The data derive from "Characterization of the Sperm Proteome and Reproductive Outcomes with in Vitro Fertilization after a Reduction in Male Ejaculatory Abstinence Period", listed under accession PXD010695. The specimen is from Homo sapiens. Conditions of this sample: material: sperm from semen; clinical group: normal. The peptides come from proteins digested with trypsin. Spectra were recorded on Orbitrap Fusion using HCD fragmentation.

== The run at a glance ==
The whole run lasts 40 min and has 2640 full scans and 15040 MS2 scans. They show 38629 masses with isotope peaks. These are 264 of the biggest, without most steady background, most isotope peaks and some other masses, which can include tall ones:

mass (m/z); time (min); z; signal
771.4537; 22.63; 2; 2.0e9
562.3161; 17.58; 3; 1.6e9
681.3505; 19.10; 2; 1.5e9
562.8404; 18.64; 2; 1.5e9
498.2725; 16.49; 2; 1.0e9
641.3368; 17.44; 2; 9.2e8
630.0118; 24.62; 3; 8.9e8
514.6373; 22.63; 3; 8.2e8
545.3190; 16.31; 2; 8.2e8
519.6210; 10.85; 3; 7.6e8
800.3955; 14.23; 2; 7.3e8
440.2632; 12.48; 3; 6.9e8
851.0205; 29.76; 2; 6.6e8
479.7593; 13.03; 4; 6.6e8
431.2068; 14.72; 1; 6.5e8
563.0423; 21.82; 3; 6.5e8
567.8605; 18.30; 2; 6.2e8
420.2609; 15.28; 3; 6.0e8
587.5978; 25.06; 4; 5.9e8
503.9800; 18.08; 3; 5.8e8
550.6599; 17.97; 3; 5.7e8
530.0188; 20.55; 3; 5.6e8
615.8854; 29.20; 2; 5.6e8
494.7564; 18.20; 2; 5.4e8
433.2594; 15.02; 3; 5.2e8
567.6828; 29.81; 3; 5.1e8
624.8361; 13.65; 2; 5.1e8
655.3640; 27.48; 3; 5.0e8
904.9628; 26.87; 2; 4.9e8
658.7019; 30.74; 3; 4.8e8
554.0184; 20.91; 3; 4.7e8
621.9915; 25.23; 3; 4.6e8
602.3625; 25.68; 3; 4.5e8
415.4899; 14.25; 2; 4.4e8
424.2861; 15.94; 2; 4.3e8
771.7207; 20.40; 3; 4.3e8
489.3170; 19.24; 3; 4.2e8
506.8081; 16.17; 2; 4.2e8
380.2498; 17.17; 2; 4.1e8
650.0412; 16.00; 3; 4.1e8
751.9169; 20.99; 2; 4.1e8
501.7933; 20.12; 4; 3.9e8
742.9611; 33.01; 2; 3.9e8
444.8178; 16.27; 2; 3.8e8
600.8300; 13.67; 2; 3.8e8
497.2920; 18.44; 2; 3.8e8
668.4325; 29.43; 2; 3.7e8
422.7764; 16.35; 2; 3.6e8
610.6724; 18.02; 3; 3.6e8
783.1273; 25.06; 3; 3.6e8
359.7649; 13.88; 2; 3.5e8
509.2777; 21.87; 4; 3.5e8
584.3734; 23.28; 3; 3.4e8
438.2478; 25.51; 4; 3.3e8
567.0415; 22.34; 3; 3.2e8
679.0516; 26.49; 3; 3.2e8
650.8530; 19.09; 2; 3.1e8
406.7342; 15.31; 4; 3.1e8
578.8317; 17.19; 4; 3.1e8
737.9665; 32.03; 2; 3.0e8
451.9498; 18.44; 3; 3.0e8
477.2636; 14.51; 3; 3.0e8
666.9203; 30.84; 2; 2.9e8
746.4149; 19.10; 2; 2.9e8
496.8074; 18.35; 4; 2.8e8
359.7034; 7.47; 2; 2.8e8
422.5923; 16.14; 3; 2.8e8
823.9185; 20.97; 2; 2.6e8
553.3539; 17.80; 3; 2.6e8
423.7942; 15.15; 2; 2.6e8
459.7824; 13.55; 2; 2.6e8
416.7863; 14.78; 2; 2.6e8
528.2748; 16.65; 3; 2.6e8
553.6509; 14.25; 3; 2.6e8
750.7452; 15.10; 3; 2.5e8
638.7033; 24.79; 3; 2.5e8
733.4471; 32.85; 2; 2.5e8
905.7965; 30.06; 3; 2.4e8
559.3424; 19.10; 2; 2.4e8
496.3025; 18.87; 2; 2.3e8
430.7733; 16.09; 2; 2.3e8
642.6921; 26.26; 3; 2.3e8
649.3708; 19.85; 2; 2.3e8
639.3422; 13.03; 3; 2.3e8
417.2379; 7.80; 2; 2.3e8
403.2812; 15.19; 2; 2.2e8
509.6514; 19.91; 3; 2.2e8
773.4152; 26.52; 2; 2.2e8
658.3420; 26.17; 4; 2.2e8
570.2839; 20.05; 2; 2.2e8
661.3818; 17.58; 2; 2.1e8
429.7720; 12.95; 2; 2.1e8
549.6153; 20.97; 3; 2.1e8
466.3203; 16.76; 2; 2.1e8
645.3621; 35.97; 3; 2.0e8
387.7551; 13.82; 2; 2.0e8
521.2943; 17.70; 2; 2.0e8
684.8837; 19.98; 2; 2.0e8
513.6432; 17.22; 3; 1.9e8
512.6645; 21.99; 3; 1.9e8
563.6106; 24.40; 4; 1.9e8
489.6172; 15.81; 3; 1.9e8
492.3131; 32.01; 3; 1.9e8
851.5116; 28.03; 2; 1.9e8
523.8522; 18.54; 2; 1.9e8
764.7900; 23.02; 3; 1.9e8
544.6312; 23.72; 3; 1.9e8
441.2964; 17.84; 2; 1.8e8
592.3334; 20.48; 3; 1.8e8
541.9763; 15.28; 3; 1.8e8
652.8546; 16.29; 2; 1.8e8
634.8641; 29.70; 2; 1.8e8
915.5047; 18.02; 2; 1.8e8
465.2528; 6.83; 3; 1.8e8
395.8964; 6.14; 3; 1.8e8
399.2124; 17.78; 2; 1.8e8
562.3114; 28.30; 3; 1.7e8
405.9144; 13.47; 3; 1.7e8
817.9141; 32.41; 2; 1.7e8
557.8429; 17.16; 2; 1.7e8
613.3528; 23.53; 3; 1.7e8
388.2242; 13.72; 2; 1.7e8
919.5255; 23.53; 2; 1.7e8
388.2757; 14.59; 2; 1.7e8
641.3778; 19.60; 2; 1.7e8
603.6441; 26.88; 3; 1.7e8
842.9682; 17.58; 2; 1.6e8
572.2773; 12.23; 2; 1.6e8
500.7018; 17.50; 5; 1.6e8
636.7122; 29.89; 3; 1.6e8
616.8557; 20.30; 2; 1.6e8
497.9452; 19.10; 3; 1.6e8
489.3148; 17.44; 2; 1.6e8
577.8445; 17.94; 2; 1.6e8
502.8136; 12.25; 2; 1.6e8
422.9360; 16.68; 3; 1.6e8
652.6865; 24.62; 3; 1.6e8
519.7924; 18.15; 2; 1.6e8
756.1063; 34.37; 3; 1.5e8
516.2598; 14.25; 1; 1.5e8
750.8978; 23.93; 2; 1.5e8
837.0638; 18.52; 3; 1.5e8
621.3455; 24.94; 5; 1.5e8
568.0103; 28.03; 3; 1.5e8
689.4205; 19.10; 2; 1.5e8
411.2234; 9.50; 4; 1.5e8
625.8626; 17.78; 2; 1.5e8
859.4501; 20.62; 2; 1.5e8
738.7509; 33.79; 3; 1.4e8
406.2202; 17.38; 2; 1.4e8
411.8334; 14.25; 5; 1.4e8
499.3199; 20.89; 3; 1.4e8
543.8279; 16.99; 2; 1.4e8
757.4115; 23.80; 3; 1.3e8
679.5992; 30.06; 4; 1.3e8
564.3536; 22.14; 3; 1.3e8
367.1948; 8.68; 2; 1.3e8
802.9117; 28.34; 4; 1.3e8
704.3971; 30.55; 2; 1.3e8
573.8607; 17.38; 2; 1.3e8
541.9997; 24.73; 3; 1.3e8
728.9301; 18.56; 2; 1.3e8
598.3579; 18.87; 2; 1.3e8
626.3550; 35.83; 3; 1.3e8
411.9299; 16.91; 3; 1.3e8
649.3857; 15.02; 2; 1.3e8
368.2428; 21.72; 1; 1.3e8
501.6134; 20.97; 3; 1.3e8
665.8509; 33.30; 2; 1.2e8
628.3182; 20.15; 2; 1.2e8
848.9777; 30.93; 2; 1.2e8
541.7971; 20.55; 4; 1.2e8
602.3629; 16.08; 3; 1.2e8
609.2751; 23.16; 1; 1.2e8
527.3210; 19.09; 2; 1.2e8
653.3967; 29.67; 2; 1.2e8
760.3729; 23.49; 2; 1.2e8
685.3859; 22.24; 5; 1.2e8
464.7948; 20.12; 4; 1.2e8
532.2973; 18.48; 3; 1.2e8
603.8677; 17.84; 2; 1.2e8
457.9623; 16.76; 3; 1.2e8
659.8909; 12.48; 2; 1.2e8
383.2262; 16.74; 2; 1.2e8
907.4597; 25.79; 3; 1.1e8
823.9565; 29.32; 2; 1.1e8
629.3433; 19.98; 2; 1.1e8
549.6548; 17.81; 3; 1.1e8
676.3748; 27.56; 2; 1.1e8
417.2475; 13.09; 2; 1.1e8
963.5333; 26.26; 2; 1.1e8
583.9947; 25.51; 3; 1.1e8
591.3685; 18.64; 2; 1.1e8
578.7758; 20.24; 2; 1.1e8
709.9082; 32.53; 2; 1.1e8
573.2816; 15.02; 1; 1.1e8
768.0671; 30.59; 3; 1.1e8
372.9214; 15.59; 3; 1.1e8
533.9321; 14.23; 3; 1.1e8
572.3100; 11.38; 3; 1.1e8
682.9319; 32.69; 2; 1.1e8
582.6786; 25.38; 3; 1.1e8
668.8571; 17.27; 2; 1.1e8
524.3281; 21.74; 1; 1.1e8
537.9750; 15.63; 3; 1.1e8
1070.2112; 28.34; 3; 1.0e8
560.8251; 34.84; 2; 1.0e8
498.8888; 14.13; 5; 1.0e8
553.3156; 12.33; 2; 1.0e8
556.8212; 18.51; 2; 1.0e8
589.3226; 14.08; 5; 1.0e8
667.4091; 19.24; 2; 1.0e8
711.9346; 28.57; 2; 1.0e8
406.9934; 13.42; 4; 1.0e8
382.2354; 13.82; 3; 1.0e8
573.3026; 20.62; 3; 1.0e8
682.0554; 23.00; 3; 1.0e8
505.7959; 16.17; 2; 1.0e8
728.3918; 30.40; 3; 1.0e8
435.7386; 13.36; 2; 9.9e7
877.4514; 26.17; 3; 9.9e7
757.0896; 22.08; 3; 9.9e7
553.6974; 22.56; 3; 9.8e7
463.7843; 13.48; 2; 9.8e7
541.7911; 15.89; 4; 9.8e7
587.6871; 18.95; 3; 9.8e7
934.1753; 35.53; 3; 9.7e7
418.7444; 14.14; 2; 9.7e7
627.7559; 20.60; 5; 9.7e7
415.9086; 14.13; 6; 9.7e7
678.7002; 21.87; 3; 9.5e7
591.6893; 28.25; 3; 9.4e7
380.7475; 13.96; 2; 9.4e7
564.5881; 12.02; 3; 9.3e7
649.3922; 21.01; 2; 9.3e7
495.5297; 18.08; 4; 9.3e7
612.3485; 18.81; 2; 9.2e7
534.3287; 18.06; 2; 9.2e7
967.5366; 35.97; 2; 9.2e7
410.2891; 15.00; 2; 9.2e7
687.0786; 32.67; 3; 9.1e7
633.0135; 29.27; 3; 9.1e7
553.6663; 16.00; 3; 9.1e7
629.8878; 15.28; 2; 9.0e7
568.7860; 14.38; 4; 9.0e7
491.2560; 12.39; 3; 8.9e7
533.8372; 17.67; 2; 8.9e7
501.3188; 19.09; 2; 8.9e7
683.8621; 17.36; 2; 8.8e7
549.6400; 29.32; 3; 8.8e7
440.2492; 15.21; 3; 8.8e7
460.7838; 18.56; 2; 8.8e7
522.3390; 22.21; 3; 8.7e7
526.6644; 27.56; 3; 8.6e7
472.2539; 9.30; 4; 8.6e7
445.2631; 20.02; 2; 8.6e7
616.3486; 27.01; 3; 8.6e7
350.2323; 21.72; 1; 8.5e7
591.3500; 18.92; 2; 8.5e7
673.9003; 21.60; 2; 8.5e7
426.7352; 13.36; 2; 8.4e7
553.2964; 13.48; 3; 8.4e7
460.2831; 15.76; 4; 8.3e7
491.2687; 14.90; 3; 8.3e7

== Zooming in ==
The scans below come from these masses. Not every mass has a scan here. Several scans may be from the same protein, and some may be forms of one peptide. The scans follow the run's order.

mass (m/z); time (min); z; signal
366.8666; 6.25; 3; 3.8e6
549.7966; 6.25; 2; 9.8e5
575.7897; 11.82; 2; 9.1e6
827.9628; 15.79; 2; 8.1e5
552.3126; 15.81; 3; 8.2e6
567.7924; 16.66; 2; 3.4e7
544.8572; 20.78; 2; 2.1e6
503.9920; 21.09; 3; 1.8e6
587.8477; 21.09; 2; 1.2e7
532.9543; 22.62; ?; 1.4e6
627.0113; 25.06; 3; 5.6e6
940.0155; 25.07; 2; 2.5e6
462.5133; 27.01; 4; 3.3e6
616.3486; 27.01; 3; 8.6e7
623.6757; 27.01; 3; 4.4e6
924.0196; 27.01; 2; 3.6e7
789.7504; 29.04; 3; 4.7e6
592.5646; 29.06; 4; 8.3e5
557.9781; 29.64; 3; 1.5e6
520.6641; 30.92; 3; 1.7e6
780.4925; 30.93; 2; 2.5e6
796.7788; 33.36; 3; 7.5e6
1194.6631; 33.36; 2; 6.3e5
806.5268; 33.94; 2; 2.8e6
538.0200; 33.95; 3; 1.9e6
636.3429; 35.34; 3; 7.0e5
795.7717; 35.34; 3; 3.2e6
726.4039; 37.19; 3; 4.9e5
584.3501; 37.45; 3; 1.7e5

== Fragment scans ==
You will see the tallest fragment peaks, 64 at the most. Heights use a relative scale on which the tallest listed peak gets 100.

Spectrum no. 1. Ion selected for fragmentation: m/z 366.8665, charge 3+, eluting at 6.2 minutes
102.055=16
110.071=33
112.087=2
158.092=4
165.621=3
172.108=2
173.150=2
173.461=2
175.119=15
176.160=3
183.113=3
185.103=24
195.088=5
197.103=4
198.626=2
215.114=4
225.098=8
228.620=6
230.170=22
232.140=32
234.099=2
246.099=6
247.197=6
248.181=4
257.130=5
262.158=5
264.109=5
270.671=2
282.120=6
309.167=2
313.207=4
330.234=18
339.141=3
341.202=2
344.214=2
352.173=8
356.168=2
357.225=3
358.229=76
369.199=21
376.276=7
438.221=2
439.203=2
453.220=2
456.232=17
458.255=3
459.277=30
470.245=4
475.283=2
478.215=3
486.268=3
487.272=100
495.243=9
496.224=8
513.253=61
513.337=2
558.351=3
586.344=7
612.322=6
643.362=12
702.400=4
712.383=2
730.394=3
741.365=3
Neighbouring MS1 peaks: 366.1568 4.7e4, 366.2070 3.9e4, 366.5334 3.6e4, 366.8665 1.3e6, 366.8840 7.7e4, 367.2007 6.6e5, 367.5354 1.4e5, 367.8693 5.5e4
Proposed peptide: (+229.16)-QEVGSHGR (99%)
Source protein: Serine--tRNA ligase, cytoplasmic (SARS1, P49591)
Labelled peaks:
b(2)	487.272
b(1)	358.229
y(5)	513.253
immonium H	110.071
y(2)	232.140
a(2)	459.277
y(3)++	185.103
cleaved tag	230.170
y(3)	369.199
a(1)	330.234
y(4)	456.232
immonium E	102.055
y(1)	175.119
b(4)	643.362
y(5)-H2O	495.243
y(3)-NH3	352.173
y(5)-NH3	496.224
internal-SH	225.098
b(3)	586.344
internal-GSH	282.120
y(4)++	228.620
y(6)	612.322
y(5)++	257.130
internal-HG	195.088
internal-GSH-H2O	264.109
y(1)-NH3	158.092
b(2)-NH3	470.245
a(5)	702.400
internal-SH-CO	197.103
y(2)-NH3	215.114
a(3)	558.351
internal-GSHG	339.141
b(5)	730.394
y(7)	741.365
y(4)-H2O	438.221
immonium R-NH3	112.087
y(4)-NH3	439.203
b(5)-H2O	712.383

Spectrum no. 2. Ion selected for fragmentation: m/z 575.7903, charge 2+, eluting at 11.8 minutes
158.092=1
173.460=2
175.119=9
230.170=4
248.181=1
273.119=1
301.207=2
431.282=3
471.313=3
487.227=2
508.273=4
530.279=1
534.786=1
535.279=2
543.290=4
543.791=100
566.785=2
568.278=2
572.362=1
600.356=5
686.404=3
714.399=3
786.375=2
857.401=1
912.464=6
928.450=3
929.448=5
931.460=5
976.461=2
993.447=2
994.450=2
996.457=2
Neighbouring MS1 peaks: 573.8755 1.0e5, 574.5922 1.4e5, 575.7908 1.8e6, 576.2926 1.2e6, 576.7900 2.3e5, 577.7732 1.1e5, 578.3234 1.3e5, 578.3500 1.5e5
Proposed peptide: (+229.16)-AGLENM(+15.99)DR (90%)
Source protein: Fatty-acid amide hydrolase 1 (FAAH, O00519)
Labelled peaks:
prec-CH4SO++	543.791
y(1)	175.119
b(7)-CH4SO	912.464
b(4)	600.356
cleaved tag	230.170
b(5)	714.399
a(5)	686.404
b(3)	471.313
y(7)-CH4SO	786.375
prec-H2O++	566.785
b(7)	976.461
b(1)	301.207
y(4)-CH4SO	487.227
y(1)-NH3	158.092
y(2)-NH3	273.119
a(4)	572.362

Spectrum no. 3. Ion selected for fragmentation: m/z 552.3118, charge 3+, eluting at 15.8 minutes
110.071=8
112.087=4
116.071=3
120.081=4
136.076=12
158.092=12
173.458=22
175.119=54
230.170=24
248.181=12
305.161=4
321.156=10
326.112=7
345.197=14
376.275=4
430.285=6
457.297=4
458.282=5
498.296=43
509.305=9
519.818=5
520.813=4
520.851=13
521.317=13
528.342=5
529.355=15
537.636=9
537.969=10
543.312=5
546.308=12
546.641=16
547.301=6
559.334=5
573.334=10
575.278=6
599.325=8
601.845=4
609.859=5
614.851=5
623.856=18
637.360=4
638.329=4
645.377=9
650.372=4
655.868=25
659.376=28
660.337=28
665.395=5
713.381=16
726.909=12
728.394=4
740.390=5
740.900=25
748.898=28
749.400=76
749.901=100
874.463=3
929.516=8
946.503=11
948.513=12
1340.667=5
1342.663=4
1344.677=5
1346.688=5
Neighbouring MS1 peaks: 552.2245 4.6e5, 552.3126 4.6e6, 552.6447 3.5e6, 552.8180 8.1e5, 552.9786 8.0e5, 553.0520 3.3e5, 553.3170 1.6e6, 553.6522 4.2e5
Proposed peptide: (+229.16)-DLSDK(+229.16)QTAYR (99%)
Source protein: Tektin-3 (TEKT3, Q9BXF9)
Labelled peaks:
y(1)	175.119
y(6)++	498.296
b(4)	660.337
b(8)++	659.376
b(9)++	740.900
y(9)++	655.868
cleaved tag	230.170
b(7)++	623.856
prec-NH3+++	546.641
b(1)	345.197
immonium Y	136.076
prec-H2O+++	546.308
y(1)-NH3	158.092
b(6)++	573.334
y(2)-NH3	321.156
b(5)++	509.305
y(8)++	599.325
a(2)	430.285
y(7)-NH3++	547.301
b(7)-H2O++	614.851
b(2)	458.282
b(8)-H2O++	650.372
y(5)	638.329
immonium R-NH3	112.087

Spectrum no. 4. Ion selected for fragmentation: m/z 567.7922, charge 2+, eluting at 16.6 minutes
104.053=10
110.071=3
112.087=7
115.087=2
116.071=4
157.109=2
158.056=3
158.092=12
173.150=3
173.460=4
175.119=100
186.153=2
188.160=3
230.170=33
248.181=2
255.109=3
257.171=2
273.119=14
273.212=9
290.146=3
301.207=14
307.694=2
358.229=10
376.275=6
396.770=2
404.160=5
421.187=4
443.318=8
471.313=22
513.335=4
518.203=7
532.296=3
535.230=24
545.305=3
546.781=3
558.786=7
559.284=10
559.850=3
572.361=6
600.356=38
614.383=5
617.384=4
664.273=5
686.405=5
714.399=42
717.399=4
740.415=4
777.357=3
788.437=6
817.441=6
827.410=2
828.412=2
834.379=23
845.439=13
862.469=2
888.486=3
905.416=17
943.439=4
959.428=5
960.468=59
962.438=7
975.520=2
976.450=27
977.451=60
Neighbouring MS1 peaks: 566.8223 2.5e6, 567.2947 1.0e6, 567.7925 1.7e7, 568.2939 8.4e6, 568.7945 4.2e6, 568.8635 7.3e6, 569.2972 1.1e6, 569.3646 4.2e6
Compared with scan 2, this peptide measures about 16.00 Da lighter. Shared peaks include that scan's b(1), b(3), b(4), b(5) and y(1). Moved by the same mass: that scan's b(7) to 960.468.
Proposed peptide: (+229.16)-AGLENMDR (99%)
Source protein: Fatty-acid amide hydrolase 1 (FAAH, O00519)
Labelled peaks:
y(1)	175.119
b(7)	960.468
b(5)	714.399
b(4)	600.356
cleaved tag	230.170
y(4)	535.230
y(7)	834.379
b(3)	471.313
b(1)	301.207
y(2)-NH3	273.119
b(6)	845.439
y(1)-NH3	158.092
prec-NH3++	559.284
immonium M	104.053
b(2)	358.229
a(1)	273.212
a(3)	443.318
prec-H2O++	558.786
y(4)-NH3	518.203
immonium R-NH3	112.087
a(4)	572.361
a(6)	817.441
y(5)	664.273
a(5)	686.405
y(3)-NH3	404.160
y(3)	421.187
b(7)-NH3	943.439
y(2)	290.146
y(6)	777.357
b(6)-NH3	828.412
y(1)-H2O	157.109

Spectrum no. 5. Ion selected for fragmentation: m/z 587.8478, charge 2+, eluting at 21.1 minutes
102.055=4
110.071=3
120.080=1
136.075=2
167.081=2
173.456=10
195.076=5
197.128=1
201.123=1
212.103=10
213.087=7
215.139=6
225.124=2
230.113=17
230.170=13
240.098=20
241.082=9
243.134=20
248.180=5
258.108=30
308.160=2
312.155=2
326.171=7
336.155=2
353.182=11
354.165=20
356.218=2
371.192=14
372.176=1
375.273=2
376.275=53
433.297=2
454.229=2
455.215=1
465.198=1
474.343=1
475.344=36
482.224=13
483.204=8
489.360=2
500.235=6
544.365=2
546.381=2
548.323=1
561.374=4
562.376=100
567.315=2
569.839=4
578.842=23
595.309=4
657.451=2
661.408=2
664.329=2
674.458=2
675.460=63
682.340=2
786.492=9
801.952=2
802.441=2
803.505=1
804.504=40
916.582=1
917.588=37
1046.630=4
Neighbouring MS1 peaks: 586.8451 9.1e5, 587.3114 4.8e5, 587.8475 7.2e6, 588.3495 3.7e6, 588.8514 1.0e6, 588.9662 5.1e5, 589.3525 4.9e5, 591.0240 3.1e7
Proposed peptide: QELELSVK(+229.16) (99%)
Source protein: UTP--glucose-1-phosphate uridylyltransferase (UGP2, Q16851)
Labelled peaks:
y(3)	562.376
y(4)	675.460
y(1)	376.275
y(5)	804.504
y(6)	917.588
y(2)	475.344
b(2)	258.108
prec-H2O++	578.842
internal-EL	243.134
b(3)-NH3	354.165
b(2)-H2O	240.098
a(2)	230.113
b(3)	371.192
cleaved tag	230.170
b(4)-H2O	482.224
b(3)-H2O	353.182
y(5)-H2O	786.492
b(2)-NH3	241.082
b(4)-NH3	483.204
internal-EL-CO	215.139
b(4)	500.235
immonium E	102.055
y(7)	1046.630
b(5)-H2O	595.309
y(3)-H2O	544.365
internal-EL-H2O	225.124
y(4)-H2O	657.451
internal-LEL	356.218
b(6)-H2O	682.340
internal-ELE	372.176
internal-LS	201.123

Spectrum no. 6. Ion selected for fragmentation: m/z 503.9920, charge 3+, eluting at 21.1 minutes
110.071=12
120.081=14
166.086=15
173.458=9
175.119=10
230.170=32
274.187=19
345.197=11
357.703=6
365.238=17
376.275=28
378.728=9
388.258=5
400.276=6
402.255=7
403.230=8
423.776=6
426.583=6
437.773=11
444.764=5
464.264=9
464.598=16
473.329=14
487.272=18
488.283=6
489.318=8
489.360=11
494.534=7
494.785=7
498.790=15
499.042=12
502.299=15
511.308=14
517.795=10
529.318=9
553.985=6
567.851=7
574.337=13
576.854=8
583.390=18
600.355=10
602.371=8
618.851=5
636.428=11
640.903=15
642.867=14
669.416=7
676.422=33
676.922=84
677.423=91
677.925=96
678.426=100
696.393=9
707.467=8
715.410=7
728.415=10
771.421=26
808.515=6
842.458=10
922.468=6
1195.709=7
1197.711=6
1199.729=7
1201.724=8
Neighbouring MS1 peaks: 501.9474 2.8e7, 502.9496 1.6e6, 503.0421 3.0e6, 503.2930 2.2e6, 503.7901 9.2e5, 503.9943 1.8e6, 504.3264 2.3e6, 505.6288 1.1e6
Proposed peptide: (+229.16)-DK(+229.16)TAFLK(+229.16) (99%)
Source protein: Tektin-3 (TEKT3, Q9BXF9)
Labelled peaks:
cleaved tag	230.170
y(1)	376.275
y(6)++	583.390
b(5)-H2O++	502.299
b(5)++	511.308
immonium F	120.081
y(2)	489.360
b(1)	345.197
y(3)	636.428
b(4)++	437.773
y(4)	707.467
b(6)++	567.851
b(3)++	402.255
y(5)	808.515

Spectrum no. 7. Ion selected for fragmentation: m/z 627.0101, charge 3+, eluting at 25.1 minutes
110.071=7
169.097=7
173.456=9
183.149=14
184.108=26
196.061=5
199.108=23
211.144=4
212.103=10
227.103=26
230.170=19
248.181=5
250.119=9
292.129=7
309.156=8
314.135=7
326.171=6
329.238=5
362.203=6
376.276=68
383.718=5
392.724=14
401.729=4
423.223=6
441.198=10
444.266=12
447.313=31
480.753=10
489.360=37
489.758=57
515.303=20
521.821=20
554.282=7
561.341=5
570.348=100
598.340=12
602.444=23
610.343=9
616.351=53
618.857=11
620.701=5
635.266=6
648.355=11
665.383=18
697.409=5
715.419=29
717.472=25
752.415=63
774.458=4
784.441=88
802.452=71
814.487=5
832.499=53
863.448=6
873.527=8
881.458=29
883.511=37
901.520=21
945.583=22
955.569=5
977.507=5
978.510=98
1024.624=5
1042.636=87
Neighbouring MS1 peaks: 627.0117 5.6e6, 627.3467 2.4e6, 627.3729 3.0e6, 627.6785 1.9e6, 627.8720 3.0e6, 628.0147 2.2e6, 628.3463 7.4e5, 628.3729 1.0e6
Proposed peptide: (+229.16)-VDATVSVPESW(+31.99)AK(+229.16) (90%)
Source protein: Tektin-3 (TEKT3, Q9BXF9)
Labelled peaks:
y(6)	978.510
b(6)-H2O	784.441
b(6)	802.452
y(1)	376.276
y(4)	752.415
y(6)++	489.758
b(4)	616.351
b(7)-H2O	883.511
y(2)	447.313
b(5)	715.419
y(5)	881.458
internal-PE	227.103
internal-PE-CO	199.108
b(7)	901.520
b(3)	515.303
cleaved tag	230.170
y(3)	665.383
b(2)	444.266
b(4)-H2O	598.340
y(3)-NH3	648.355
y(6)-H2O++	480.753
a(7)	873.527
internal-PES	314.135
y(5)-H2O	863.448
internal-VPE	326.171
b(1)	329.238
b(5)-H2O	697.409
a(6)	774.458

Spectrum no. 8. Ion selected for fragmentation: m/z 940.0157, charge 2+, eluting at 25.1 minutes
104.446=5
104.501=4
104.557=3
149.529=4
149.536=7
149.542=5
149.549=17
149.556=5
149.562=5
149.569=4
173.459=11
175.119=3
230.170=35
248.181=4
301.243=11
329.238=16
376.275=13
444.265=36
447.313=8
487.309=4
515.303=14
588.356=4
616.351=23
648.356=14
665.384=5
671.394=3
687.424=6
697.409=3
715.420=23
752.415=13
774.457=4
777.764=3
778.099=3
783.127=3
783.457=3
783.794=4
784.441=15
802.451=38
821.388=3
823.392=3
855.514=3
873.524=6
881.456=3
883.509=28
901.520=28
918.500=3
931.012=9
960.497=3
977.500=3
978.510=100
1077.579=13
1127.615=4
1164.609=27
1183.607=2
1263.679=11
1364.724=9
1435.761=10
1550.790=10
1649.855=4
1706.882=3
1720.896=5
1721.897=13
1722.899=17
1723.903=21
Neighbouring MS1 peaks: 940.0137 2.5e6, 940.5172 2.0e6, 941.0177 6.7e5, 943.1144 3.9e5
The same neutral mass as scan 7, at another charge and at about the same time. The peaks in common include that scan's b(6), b(7), y(1), y(2), y(3), y(4), y(5) and y(6).
Proposed peptide: (+229.16)-VDATVSVPESW(+31.99)AK(+229.16) (90%)
Source protein: Tektin-3 (TEKT3, Q9BXF9)
Labelled peaks:
y(6)	978.510
b(6)	802.451
b(2)	444.265
cleaved tag	230.170
b(7)-H2O	883.509
b(7)	901.520
y(8)	1164.609
b(5)	715.420
b(4)	616.351
b(1)	329.238
b(6)-H2O	784.441
b(3)	515.303
y(3)-NH3	648.356
y(7)	1077.579
y(1)	376.275
y(4)	752.415
y(9)	1263.679
a(1)	301.243
y(11)	1435.761
y(12)	1550.790
prec-H2O++	931.012
y(10)	1364.724
y(2)	447.313
a(7)	873.524
a(5)	687.424
y(3)	665.384
b(9)	1127.615
a(3)	487.309
a(4)	588.356
a(6)	774.457
b(5)-H2O	697.409
y(5)	881.456
y(6)-H2O	960.497

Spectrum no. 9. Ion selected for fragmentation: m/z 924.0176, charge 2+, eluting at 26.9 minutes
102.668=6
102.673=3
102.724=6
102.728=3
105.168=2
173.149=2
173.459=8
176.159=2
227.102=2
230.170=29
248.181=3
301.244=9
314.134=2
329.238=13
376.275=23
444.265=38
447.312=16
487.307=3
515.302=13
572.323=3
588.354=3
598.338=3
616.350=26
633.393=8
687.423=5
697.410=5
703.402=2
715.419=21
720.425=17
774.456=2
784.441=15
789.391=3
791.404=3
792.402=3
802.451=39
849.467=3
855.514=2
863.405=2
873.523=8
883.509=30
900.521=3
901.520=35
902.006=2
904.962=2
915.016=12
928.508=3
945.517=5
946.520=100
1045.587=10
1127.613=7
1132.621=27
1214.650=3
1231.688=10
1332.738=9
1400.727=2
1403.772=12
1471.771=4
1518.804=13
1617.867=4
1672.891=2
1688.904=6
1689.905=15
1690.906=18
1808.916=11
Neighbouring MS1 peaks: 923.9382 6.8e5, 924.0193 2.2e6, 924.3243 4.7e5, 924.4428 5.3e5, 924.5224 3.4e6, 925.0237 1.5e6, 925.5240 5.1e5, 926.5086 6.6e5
Compared with scan 7, this peptide measures about 31.99 Da lighter. Shared peaks include scan 7's b(2), b(3), b(4), b(5), b(6), b(7), y(1) and y(2). Shifted by that mass: that scan's y(3) to 633.393, y(4) to 720.425, y(5) to 849.467, y(6) to 946.520.
Proposed peptide: (+229.16)-VDATVSVPESWAK(+229.16) (99%)
Source protein: Tektin-3 (TEKT3, Q9BXF9)
Labelled peaks:
y(6)	946.520
b(6)	802.451
b(2)	444.265
b(7)	901.520
b(7)-H2O	883.509
cleaved tag	230.170
y(8)	1132.621
b(4)	616.350
y(1)	376.275
b(5)	715.419
y(4)	720.425
y(2)	447.312
b(6)-H2O	784.441
b(3)	515.302
b(1)	329.238
y(12)	1518.804
prec-H2O++	915.016
y(11)	1403.772
y(7)	1045.587
y(9)	1231.688
y(10)	1332.738
a(1)	301.244
y(3)	633.393
a(7)	873.523
b(9)	1127.613
a(5)	687.423
b(5)-H2O	697.410
b(12)	1471.771
y(6)-H2O	928.508
b(4)-H2O	598.338
y(5)	849.467
a(4)	588.354
b(10)	1214.650
a(3)	487.307
b(11)	1400.727
internal-PES	314.134
y(4)-NH3	703.402
a(6)	774.456
internal-PE	227.102

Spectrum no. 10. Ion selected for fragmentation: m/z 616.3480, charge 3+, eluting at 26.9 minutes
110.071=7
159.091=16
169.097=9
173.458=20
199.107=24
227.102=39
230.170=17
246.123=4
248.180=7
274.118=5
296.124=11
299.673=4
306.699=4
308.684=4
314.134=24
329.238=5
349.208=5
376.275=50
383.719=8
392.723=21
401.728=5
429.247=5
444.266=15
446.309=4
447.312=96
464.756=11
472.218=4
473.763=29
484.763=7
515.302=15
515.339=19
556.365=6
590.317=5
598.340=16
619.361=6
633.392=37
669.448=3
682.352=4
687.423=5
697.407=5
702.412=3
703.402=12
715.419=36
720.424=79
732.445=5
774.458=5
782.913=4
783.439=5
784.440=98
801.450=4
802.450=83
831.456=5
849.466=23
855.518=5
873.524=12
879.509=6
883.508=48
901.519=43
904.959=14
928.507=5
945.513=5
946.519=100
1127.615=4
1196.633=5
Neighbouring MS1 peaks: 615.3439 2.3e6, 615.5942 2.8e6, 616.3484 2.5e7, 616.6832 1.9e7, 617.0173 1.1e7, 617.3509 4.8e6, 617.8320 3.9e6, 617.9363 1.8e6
The same neutral mass as scan 9, at another charge and at about the same time. Recurring here: scan 9's b(7), b(9), y(1), y(2), y(3), y(4), y(5) and y(6).
Proposed peptide: (+229.16)-VDATVSVPESWAK(+229.16) (99%)
Source protein: Tektin-3 (TEKT3, Q9BXF9)
Labelled peaks:
y(6)	946.519
b(6)-H2O	784.440
y(2)	447.312
b(6)	802.450
y(4)	720.424
y(1)	376.275
b(7)-H2O	883.508
b(7)	901.519
internal-PE	227.102
y(3)	633.392
b(5)	715.419
y(6)++	473.763
internal-PE-CO	199.107
internal-PES	314.134
y(5)	849.466
cleaved tag	230.170
immonium W	159.091
b(4)-H2O	598.340
b(3)	515.302
b(2)	444.266
y(4)-NH3	703.402
a(7)	873.524
internal-PES-H2O	296.124
y(6)-H2O++	464.756
b(1)	329.238
internal-SW	274.118
b(5)-H2O	697.407
y(6)-H2O	928.507
b(10)-H2O	1196.633
y(5)-H2O	831.456
a(6)	774.458
a(5)	687.423
internal-SW-CO	246.123
b(9)	1127.615
y(3)-NH3++	308.684
y(4)-H2O	702.412

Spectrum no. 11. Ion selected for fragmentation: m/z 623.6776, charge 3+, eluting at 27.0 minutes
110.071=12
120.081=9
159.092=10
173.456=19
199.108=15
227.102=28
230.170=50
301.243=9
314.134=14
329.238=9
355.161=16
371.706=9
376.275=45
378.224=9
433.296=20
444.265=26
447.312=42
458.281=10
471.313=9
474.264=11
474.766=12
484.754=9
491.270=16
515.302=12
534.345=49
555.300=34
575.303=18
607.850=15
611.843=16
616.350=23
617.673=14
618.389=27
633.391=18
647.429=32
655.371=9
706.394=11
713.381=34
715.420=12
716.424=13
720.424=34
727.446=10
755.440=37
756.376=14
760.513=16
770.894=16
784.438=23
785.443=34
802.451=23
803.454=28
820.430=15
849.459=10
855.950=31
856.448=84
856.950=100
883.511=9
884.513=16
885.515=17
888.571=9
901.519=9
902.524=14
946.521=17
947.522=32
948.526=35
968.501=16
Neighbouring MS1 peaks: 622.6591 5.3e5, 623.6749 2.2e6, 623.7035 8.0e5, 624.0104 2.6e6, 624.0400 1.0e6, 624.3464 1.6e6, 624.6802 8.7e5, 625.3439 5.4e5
Relative to scan 10, the neutral mass is about 21.99 Da heavier. Shared peaks include scan 10's b(3), b(5), b(6), b(7), y(1), y(2), y(3) and y(4). Moved by the same mass, divided by the ion's charge: that scan's y(6) to 968.501, y(6)++ to 484.754.
Proposed peptide: (+229.16)-VDATVSVPESWAK(+229.16) with a sodium ion in place of a proton (+21.982 Da) (unlocalised) (90%)
Source protein: Tektin-3 (TEKT3, Q9BXF9)
Labelled peaks:
cleaved tag	230.170
y(1)	376.275
y(2)	447.312
y(4)	720.424
y(11)++	713.381
b(2)	444.265
b(4)	616.350
b(6)	802.451
b(6)-H2O	784.438
y(3)	633.391
y(6)	968.501
y(12)++	770.894
prec-H2O+++	617.673
b(3)	515.302
b(5)	715.420
immonium W	159.092
b(1)	329.238
y(6)++	484.754
b(7)-H2O	883.511
a(1)	301.243
b(7)	901.519

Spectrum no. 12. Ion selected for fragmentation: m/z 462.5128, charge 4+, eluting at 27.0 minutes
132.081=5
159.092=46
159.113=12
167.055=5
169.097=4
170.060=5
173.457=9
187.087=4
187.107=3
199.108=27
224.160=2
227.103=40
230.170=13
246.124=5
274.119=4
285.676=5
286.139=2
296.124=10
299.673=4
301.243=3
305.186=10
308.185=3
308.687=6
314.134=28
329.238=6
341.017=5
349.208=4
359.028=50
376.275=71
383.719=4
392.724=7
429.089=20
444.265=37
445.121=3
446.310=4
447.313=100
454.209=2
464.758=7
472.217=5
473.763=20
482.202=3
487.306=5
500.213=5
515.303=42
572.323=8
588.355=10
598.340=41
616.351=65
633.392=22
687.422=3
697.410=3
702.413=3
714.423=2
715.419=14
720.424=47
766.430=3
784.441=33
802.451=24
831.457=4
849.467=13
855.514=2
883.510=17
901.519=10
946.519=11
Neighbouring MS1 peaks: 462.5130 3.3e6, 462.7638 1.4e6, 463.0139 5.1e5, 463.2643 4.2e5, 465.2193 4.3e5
Same neutral mass as scan 10, at another charge and at about the same time. Recurring here: that scan's b(7), y(1), y(2), y(3), y(4), y(5), y(6) and y(6)++.
Proposed peptide: (+229.16)-VDATVSVPESWAK(+229.16) (99%)
Source protein: Tektin-3 (TEKT3, Q9BXF9)
Labelled peaks:
y(2)	447.313
y(1)	376.275
b(4)	616.351
y(4)	720.424
immonium W	159.092
b(3)	515.303
b(4)-H2O	598.340
internal-PE	227.103
b(2)	444.265
b(6)-H2O	784.441
internal-PES	314.134
internal-PE-CO	199.108
b(6)	802.451
y(3)	633.392
y(6)++	473.763
b(7)-H2O	883.510
b(5)	715.419
y(5)	849.467
cleaved tag	230.170
internal-VS-CO	159.113
y(6)	946.519
internal-PES-H2O	296.124
b(7)	901.519
a(4)	588.355
y(6)-H2O++	464.758
b(1)	329.238
y(3)-NH3++	308.687
internal-PESW	500.213
internal-SW-CO	246.124
a(3)	487.306
internal-SW	274.119
internal-VS-H2O	169.097
y(5)-H2O	831.457
internal-VS	187.107
y(4)-H2O	702.413
b(5)-H2O	697.410
a(1)	301.243
a(5)	687.422
y(2)++	224.160

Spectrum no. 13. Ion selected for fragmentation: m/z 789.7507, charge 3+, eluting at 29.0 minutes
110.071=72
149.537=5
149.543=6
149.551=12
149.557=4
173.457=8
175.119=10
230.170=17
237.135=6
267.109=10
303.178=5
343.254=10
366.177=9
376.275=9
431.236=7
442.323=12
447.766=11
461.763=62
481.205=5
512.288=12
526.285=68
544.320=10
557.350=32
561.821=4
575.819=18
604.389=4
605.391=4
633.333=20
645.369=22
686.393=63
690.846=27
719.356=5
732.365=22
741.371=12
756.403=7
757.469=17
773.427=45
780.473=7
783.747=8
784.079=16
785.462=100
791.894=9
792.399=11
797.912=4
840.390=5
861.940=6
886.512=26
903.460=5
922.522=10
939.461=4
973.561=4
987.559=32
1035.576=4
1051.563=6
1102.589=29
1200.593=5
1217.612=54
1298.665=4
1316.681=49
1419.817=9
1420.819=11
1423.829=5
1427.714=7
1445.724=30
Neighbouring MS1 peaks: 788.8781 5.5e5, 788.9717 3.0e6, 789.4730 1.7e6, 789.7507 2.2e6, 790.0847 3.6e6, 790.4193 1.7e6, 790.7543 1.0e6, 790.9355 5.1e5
Proposed peptide: (+229.16)-LVN(+0.98)EVHEVDDTIQTLQQR (99%)
Source protein: Tektin-3 (TEKT3, Q9BXF9)
Labelled peaks:
b(5)	785.462
immonium H	110.071
b(7)++	526.285
b(4)	686.393
b(6)++	461.763
y(10)	1217.612
y(11)	1316.681
y(6)	773.427
b(3)	557.350
y(8)	987.559
y(12)	1445.724
y(9)	1102.589
b(10)++	690.846
y(7)	886.512
b(11)-H2O++	732.365
y(5)	645.369
b(9)++	633.333
b(8)++	575.819
a(5)	757.469
cleaved tag	230.170
prec-NH3+++	784.079
b(11)++	741.371
b(2)	442.323
y(13)++ isotope	792.399
internal-HE	267.109
b(6)	922.522
y(1)	175.119
y(4)	544.320
b(1)	343.254
y(13)++	791.894
internal-EVH	366.177
prec-H2O+++	783.747
y(12)-H2O	1427.714
y(3)	431.236
y(6)-NH3	756.403
b(7)	1051.563
internal-VH	237.135
b(13)++	861.940
y(10)-NH3	1200.593
y(2)	303.178
b(14)-H2O++	903.460
internal-N(+0.98)EVH	481.205
b(12)++	797.912
y(11)-H2O	1298.665

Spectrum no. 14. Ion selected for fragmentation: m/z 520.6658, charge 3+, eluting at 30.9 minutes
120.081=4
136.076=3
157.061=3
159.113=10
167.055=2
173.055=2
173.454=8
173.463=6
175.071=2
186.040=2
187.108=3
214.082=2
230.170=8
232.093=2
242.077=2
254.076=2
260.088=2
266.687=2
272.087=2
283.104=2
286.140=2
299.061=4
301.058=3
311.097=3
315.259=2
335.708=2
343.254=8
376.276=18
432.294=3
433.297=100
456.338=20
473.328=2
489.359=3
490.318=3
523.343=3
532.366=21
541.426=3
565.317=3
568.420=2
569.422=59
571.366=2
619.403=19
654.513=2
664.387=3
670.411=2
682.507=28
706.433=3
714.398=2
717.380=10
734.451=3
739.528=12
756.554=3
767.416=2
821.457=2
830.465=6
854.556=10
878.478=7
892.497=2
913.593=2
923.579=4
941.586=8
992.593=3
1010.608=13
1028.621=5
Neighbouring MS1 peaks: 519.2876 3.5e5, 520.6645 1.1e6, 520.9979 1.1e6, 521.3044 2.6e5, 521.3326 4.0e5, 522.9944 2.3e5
Proposed peptide: (+229.16)-LLLIGN(+0.98)SSVGK(+229.16) (35%); alternatively (+229.16)-LLIIGN(+0.98)SSVGK(+229.16) (30%); alternatively (+229.16)-ILIIGN(+0.98)SSVGK(+229.16) (30%)
Mass alone cannot separate the I and L versions.
Source protein: Ras-related protein Rab-3D (RAB3D, O95716) (or a close relative)
Labelled peaks, assuming the first:
y(2)	433.297
b(3)	569.422
b(4)	682.507
y(3)	532.366
b(2)	456.338
y(4)	619.403
y(1)	376.276
b(8)-H2O	1010.608
b(5)	739.528
b(6)	854.556
internal-SV-CO	159.113
cleaved tag	230.170
b(7)	941.586
b(1)	343.254
y(7)	878.478
b(8)	1028.621
b(7)-H2O	923.579
a(3)	541.426
internal-SV	187.108
y(5)	706.433
internal-SS-H2O	157.061
a(7)	913.593
internal-GN(+0.98)S-H2O	242.077
internal-SS	175.071
internal-GN(+0.98)	173.055
a(4)	654.513
internal-GN(+0.98)S	260.088
y(6)	821.457
internal-IGN(+0.98)	286.140
y(3)++	266.687
a(1)	315.259

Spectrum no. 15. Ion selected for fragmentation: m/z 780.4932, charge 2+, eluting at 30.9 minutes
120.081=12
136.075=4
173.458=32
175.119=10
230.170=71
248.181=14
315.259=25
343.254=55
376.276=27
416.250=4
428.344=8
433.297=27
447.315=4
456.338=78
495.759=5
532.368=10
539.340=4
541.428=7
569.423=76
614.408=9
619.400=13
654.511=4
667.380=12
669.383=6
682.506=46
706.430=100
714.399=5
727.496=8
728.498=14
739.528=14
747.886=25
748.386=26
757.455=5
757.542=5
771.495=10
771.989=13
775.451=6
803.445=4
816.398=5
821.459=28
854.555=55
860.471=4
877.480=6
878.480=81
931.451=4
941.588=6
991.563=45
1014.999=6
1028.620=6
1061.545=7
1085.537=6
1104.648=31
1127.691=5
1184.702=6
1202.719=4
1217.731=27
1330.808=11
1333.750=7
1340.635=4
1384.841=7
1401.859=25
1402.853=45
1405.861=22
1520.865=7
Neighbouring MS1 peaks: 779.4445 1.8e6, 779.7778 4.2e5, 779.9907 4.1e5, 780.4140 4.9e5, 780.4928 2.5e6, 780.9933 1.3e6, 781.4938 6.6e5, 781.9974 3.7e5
Proposed peptide: (+229.16)-LLLIGN(+0.98)SSVGK(+229.16) (35%); alternatively (+229.16)-LLIIGN(+0.98)SSVGK(+229.16) (30%); alternatively (+229.16)-ILIIGN(+0.98)SSVGK(+229.16) (30%)
Mass alone cannot separate the I and L versions.
Source protein: Ras-related protein Rab-3D (RAB3D, O95716) (or a close relative)
Labelled peaks, assuming the first:
y(5)	706.430
y(7)	878.480
b(2)	456.338
b(3)	569.423
cleaved tag	230.170
b(1)	343.254
b(6)	854.555
b(4)	682.506
y(8)	991.563
y(9)	1104.648
y(6)	821.459
y(10)	1217.731
y(2)	433.297
y(1)	376.276
a(1)	315.259
b(5)	739.528
y(4)	619.400
y(3)	532.368
a(2)	428.344
a(3)	541.428
b(7)	941.588
b(8)	1028.620
b(10)	1184.702
b(9)	1127.691
a(4)	654.511
y(7)-H2O	860.471
y(6)-H2O	803.445

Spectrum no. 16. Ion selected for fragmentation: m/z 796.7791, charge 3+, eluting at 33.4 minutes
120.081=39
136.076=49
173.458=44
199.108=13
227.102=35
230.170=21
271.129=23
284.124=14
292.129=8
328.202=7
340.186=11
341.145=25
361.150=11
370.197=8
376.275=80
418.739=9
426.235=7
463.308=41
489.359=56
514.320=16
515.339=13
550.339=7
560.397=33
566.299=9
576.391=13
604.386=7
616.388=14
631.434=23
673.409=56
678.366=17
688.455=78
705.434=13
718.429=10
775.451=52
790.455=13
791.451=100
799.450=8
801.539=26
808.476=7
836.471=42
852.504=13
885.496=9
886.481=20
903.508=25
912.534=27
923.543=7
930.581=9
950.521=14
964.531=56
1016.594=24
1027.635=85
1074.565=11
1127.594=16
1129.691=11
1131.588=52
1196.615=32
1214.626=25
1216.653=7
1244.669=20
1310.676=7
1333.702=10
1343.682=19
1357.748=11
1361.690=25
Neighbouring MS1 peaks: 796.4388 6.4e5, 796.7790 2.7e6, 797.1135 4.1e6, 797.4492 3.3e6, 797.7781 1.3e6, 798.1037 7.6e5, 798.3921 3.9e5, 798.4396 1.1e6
Proposed peptide: (+229.16)-TLATGYQYSFPELGAALK(+229.16) (99%)
Source protein: Epimerase family protein SDR39U1 (SDR39U1, Q9NRG7)
Labelled peaks:
y(8)	1027.635
y(1)	376.275
y(5)	688.455
b(7)	964.531
b(5)	673.409
y(2)	489.359
immonium Y	136.076
b(6)	836.471
immonium F	120.081
internal-PE	227.102
y(3)	560.397
b(9)-H2O	1196.615
y(6)	801.539
b(10)	1361.690
b(9)	1214.626
y(4)	631.434
cleaved tag	230.170
b(10)-H2O	1343.682
y(8)++	514.320
b(8)	1127.594
b(4)	616.388
b(3)	515.339
internal-PE-CO	199.108
internal-PEL	340.186
a(10)	1333.702
y(7)	930.581
internal-YQ	292.129
a(6)	808.476
Apparently also in the isolation window: (+229.16)-VVADGAGLPGEDWVFVSSK(+229.16), charge 3, m/z 797.77; its peaks: y(2) 463.308, y(3) 550.339, b(7) 799.450, b(8) 912.534, b(12) 1310.676

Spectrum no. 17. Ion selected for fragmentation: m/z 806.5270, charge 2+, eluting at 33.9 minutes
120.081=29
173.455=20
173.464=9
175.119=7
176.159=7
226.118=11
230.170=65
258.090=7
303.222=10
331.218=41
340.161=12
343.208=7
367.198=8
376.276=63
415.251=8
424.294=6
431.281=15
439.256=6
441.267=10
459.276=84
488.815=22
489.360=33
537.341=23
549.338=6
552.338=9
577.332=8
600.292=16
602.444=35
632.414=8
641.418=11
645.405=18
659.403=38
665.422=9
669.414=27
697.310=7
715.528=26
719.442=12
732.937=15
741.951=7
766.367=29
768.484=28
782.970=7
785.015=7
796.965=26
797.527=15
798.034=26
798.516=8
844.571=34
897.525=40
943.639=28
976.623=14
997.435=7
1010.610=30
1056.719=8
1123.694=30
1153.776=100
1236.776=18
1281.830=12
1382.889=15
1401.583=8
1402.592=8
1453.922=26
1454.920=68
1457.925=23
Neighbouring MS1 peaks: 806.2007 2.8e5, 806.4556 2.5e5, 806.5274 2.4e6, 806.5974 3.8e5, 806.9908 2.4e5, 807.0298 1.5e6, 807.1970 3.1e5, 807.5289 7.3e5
Proposed peptide: (+229.16)-TQPIVEILLK(+229.16) (99%)
Source protein: Calcium-binding protein 39-like (CAB39L, Q9H9S4)
Labelled peaks:
y(8)	1153.776
b(2)	459.276
cleaved tag	230.170
y(1)	376.276
b(1)	331.218
b(6)	897.525
y(3)	602.444
y(5)	844.571
y(2)	489.360
b(8)	1123.694
b(7)	1010.610
y(6)	943.639
b(5)	768.484
b(4)	669.414
y(4)	715.528
prec-H2O++ isotope	798.034
b(9)	1236.776
prec-H2O++	797.527
a(2)	431.281
y(9)	1281.830
internal-QP	226.118
y(9)++	641.418
a(1)	303.222
b(2)-H2O	441.267
internal-PIVEI	552.338
internal-PIVEIL	665.422
y(7)	1056.719
y(9)-H2O++	632.414
internal-PIVE	439.256

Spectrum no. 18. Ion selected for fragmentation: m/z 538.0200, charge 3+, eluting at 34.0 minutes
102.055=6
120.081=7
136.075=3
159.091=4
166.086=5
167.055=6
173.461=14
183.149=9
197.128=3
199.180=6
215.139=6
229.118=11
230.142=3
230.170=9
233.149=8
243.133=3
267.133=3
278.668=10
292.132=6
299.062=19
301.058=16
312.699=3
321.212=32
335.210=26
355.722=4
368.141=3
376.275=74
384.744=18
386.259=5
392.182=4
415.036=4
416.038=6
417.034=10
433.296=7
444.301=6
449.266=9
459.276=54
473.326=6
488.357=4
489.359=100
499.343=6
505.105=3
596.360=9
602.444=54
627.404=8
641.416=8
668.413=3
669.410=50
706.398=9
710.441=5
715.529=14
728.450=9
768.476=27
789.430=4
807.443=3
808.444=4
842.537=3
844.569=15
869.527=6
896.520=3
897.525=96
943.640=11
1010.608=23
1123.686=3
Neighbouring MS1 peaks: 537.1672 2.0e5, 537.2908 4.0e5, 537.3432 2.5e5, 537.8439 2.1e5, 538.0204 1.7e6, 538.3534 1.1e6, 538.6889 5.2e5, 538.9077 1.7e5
The same neutral mass as scan 17, at another charge and at about the same time. Recurring here: scan 17's b(8), y(1), y(2), y(3), y(4), y(5), y(6) and y(9)++.
Proposed peptide: (+229.16)-TQPIVEILLK(+229.16) (99%)
Source protein: Calcium-binding protein 39-like (CAB39L, Q9H9S4)
Labelled peaks:
y(2)	489.359
b(6)	897.525
y(1)	376.275
b(2)	459.276
y(3)	602.444
b(4)	669.410
b(5)	768.476
b(7)	1010.608
y(5)	844.569
y(4)	715.529
y(6)	943.640
internal-VE	229.118
cleaved tag	230.170
y(9)++	641.416
immonium E	102.055
a(6)	869.527
internal-EI-CO	215.139
internal-EI	243.133
b(8)	1123.686

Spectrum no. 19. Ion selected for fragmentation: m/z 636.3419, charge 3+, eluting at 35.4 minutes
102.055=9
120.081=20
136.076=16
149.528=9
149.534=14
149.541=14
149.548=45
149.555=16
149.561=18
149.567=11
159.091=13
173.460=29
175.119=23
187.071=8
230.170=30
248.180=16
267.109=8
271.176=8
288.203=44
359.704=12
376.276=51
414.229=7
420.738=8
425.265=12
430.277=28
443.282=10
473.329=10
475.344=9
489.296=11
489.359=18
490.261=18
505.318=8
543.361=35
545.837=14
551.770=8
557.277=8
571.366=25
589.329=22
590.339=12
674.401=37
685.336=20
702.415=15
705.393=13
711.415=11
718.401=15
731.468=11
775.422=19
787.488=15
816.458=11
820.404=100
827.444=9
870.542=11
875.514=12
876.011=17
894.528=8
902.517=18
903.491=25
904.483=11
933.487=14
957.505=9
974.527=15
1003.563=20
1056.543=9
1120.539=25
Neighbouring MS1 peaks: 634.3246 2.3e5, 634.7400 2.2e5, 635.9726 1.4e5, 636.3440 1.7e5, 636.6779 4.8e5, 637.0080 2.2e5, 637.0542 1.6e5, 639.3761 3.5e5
Proposed peptide: (+229.16)-LLDM(+15.99)GETDLMLAALR (99%)
Source protein: Protein unc-45 homolog A (UNC45A, Q9H3U1)
Labelled peaks:
y(2)	288.203
y(6)	674.401
y(5)	543.361
cleaved tag	230.170
y(4)	430.277
b(3)	571.366
b(8)	1120.539
y(1)	175.119
y(9)	1003.563
b(5)	775.422
y(8)	902.517
y(7)	787.488
b(4)	718.401
immonium E	102.055
b(8)-CH4SO	1056.543
y(2)-NH3	271.176

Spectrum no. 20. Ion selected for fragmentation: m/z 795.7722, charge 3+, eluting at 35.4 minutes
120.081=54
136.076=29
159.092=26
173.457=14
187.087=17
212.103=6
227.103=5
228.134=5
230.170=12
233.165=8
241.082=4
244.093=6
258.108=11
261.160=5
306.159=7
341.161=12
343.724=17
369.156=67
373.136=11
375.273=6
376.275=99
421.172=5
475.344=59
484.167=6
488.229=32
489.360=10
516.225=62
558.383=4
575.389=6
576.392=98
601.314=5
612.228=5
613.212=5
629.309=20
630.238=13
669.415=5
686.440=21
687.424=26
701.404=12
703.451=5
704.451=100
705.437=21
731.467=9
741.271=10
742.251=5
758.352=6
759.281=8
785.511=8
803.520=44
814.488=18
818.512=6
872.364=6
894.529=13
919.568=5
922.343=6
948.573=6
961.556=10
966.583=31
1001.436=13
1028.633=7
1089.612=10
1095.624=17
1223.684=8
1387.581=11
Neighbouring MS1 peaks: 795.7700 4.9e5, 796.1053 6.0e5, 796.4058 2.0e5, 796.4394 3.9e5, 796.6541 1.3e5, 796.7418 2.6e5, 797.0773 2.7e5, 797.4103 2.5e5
Proposed peptide: (+229.16)-TLQEIFQTEM(+15.99)TIESIK(+229.16) (99%)
Source protein: Tektin-3 (TEKT3, Q9BXF9)
Labelled peaks:
y(1)	376.275
y(3)	576.392
immonium F	120.081
y(4)-H2O	687.424
y(4)	705.437
b(5)	814.488
cleaved tag	230.170
b(4)	701.404
b(6)	961.556
y(2)	489.360
b(7)	1089.612
y(5)	818.512
y(6)	919.568
y(3)-H2O	558.383

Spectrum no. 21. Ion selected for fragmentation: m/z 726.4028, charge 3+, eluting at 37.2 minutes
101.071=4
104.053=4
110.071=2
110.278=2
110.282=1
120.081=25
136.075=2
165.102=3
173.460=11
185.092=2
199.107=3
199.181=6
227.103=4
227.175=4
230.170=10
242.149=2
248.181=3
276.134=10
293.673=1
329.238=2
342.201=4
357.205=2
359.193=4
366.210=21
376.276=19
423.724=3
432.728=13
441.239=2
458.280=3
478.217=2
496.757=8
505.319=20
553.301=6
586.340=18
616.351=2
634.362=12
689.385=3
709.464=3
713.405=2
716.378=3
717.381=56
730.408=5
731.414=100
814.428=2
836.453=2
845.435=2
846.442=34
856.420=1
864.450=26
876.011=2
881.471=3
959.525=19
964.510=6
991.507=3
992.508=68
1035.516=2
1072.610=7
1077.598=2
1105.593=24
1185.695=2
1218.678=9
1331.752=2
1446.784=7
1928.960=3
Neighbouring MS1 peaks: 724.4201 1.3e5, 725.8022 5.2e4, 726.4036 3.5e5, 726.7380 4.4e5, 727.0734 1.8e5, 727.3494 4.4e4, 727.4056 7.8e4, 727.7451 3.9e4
Proposed peptide: (+229.16)-VEQMFQILLDPEEK(+229.16) (99%)
Source protein: Protein unc-45 homolog A (UNC45A, Q9H3U1)
Labelled peaks:
y(4)	731.414
b(6)	992.508
b(4)	717.381
y(5)	846.442
b(5)	864.450
immonium F	120.081
b(7)	1105.593
y(4)++	366.210
y(2)	505.319
y(6)	959.525
y(1)	376.276
b(3)	586.340
y(3)	634.362
cleaved tag	230.170
internal-FQ	276.134
b(8)	1218.678
b(10)	1446.784
y(7)	1072.610
a(6)	964.510
internal-IL-CO	199.181
internal-LLD	342.201
immonium M	104.053
internal-PE	227.103
internal-IL	227.175
immonium Q	101.071
internal-PE-CO	199.107
a(4)	689.385
y(5)++	423.724
b(2)	458.280
y(4)-H2O++	357.205
y(8)	1185.695
a(7)	1077.598
y(4)-H2O	713.405
internal-QI	242.149
a(5)	836.453
b(1)	329.238
y(3)-H2O	616.351
b(9)	1331.752

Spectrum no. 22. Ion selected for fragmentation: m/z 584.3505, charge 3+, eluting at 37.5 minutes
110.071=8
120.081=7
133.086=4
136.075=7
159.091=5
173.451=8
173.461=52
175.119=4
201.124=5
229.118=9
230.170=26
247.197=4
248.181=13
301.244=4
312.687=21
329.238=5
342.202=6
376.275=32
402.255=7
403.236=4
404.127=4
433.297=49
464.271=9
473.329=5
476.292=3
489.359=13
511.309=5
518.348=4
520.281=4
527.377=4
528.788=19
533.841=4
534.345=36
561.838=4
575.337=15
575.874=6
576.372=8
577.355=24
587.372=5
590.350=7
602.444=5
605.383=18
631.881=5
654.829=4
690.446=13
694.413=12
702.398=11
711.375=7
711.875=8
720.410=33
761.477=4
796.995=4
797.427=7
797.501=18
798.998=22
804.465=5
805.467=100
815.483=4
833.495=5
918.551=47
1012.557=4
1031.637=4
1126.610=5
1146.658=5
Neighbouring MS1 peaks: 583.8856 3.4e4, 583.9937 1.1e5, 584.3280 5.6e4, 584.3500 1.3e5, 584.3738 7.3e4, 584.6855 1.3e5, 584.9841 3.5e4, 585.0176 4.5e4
Proposed peptide: (+229.16)-SFLLDLLN(+0.98)ATGK(+229.16) (99%)
Source protein: ATP-dependent RNA helicase DDX3X (DDX3X, O00571)
Labelled peaks:
b(5)	805.467
y(2)	433.297
b(6)	918.551
y(3)	534.345
y(5)	720.410
y(1)	376.275
cleaved tag	230.170
b(3)	577.355
y(4)	605.383
b(4)	690.446
y(5)-H2O	702.398
b(2)	464.271
internal-LD	229.118
immonium F	120.081
internal-LLD	342.202
y(4)-H2O	587.372
internal-LD-CO	201.124
b(8)	1146.658
y(6)	833.495
y(6)-H2O	815.483
b(7)	1031.637

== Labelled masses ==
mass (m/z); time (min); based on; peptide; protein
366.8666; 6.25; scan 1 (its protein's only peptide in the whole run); (+229.16)-QEVGSHGR; SARS1 (rests on one peptide)
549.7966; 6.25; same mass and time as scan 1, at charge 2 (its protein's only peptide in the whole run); (+229.16)-QEVGSHGR; SARS1 (rests on one peptide)
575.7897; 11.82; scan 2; (+229.16)-AGLENM(+15.99)DR; FAAH
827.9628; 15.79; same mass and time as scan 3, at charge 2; (+229.16)-DLSDK(+229.16)QTAYR; TEKT3
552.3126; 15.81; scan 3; (+229.16)-DLSDK(+229.16)QTAYR; TEKT3
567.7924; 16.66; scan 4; (+229.16)-AGLENMDR; FAAH
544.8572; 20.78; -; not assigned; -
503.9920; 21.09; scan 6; (+229.16)-DK(+229.16)TAFLK(+229.16); TEKT3
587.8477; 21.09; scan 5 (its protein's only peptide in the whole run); QELELSVK(+229.16); UGP2 (rests on one peptide)
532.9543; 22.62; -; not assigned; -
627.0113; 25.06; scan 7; (+229.16)-VDATVSVPESW(+31.99)AK(+229.16); TEKT3
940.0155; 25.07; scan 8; (+229.16)-VDATVSVPESW(+31.99)AK(+229.16); TEKT3
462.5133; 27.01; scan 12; (+229.16)-VDATVSVPESWAK(+229.16); TEKT3
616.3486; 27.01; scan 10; (+229.16)-VDATVSVPESWAK(+229.16); TEKT3
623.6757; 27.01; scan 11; (+229.16)-VDATVSVPESWAK(+229.16) + a sodium ion in place of a proton (+21.982 Da) (site open); TEKT3
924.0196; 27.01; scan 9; (+229.16)-VDATVSVPESWAK(+229.16); TEKT3
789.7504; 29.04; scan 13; (+229.16)-LVN(+0.98)EVHEVDDTIQTLQQR; TEKT3
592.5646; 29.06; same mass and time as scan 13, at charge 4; (+229.16)-LVN(+0.98)EVHEVDDTIQTLQQR; TEKT3
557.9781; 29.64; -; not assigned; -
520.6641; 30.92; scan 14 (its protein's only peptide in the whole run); (+229.16)-LLLIGN(+0.98)SSVGK(+229.16) (I or L uncertain); RAB3D (or a close relative) (rests on one peptide)
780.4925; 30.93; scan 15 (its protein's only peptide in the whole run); (+229.16)-LLLIGN(+0.98)SSVGK(+229.16) (I or L uncertain); RAB3D (or a close relative) (rests on one peptide)
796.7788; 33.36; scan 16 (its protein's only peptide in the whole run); (+229.16)-TLATGYQYSFPELGAALK(+229.16); SDR39U1 (rests on one peptide)
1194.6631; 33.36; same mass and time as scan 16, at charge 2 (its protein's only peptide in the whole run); (+229.16)-TLATGYQYSFPELGAALK(+229.16); SDR39U1 (rests on one peptide)
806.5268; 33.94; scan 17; (+229.16)-TQPIVEILLK(+229.16); CAB39L
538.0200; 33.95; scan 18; (+229.16)-TQPIVEILLK(+229.16); CAB39L
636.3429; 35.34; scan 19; (+229.16)-LLDM(+15.99)GETDLMLAALR; UNC45A
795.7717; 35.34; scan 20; (+229.16)-TLQEIFQTEM(+15.99)TIESIK(+229.16); TEKT3
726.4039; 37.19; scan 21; (+229.16)-VEQMFQILLDPEEK(+229.16); UNC45A
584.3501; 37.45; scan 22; (+229.16)-SFLLDLLN(+0.98)ATGK(+229.16); DDX3X

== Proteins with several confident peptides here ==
- Scans 3, 6, 7, 8, 9, 10, 11, 12, 13 and 20: 5 peptides of Tektin-3 (TEKT3, Q9BXF9). These scans cover residues 257-266, 290-302, 368-383, 388-394 and 420-437 of its 490 residues.
- Scans 19 and 21: 2 peptides of Protein unc-45 homolog A (UNC45A, Q9H3U1). These scans cover residues 153-166 and 203-217 of its 944 residues.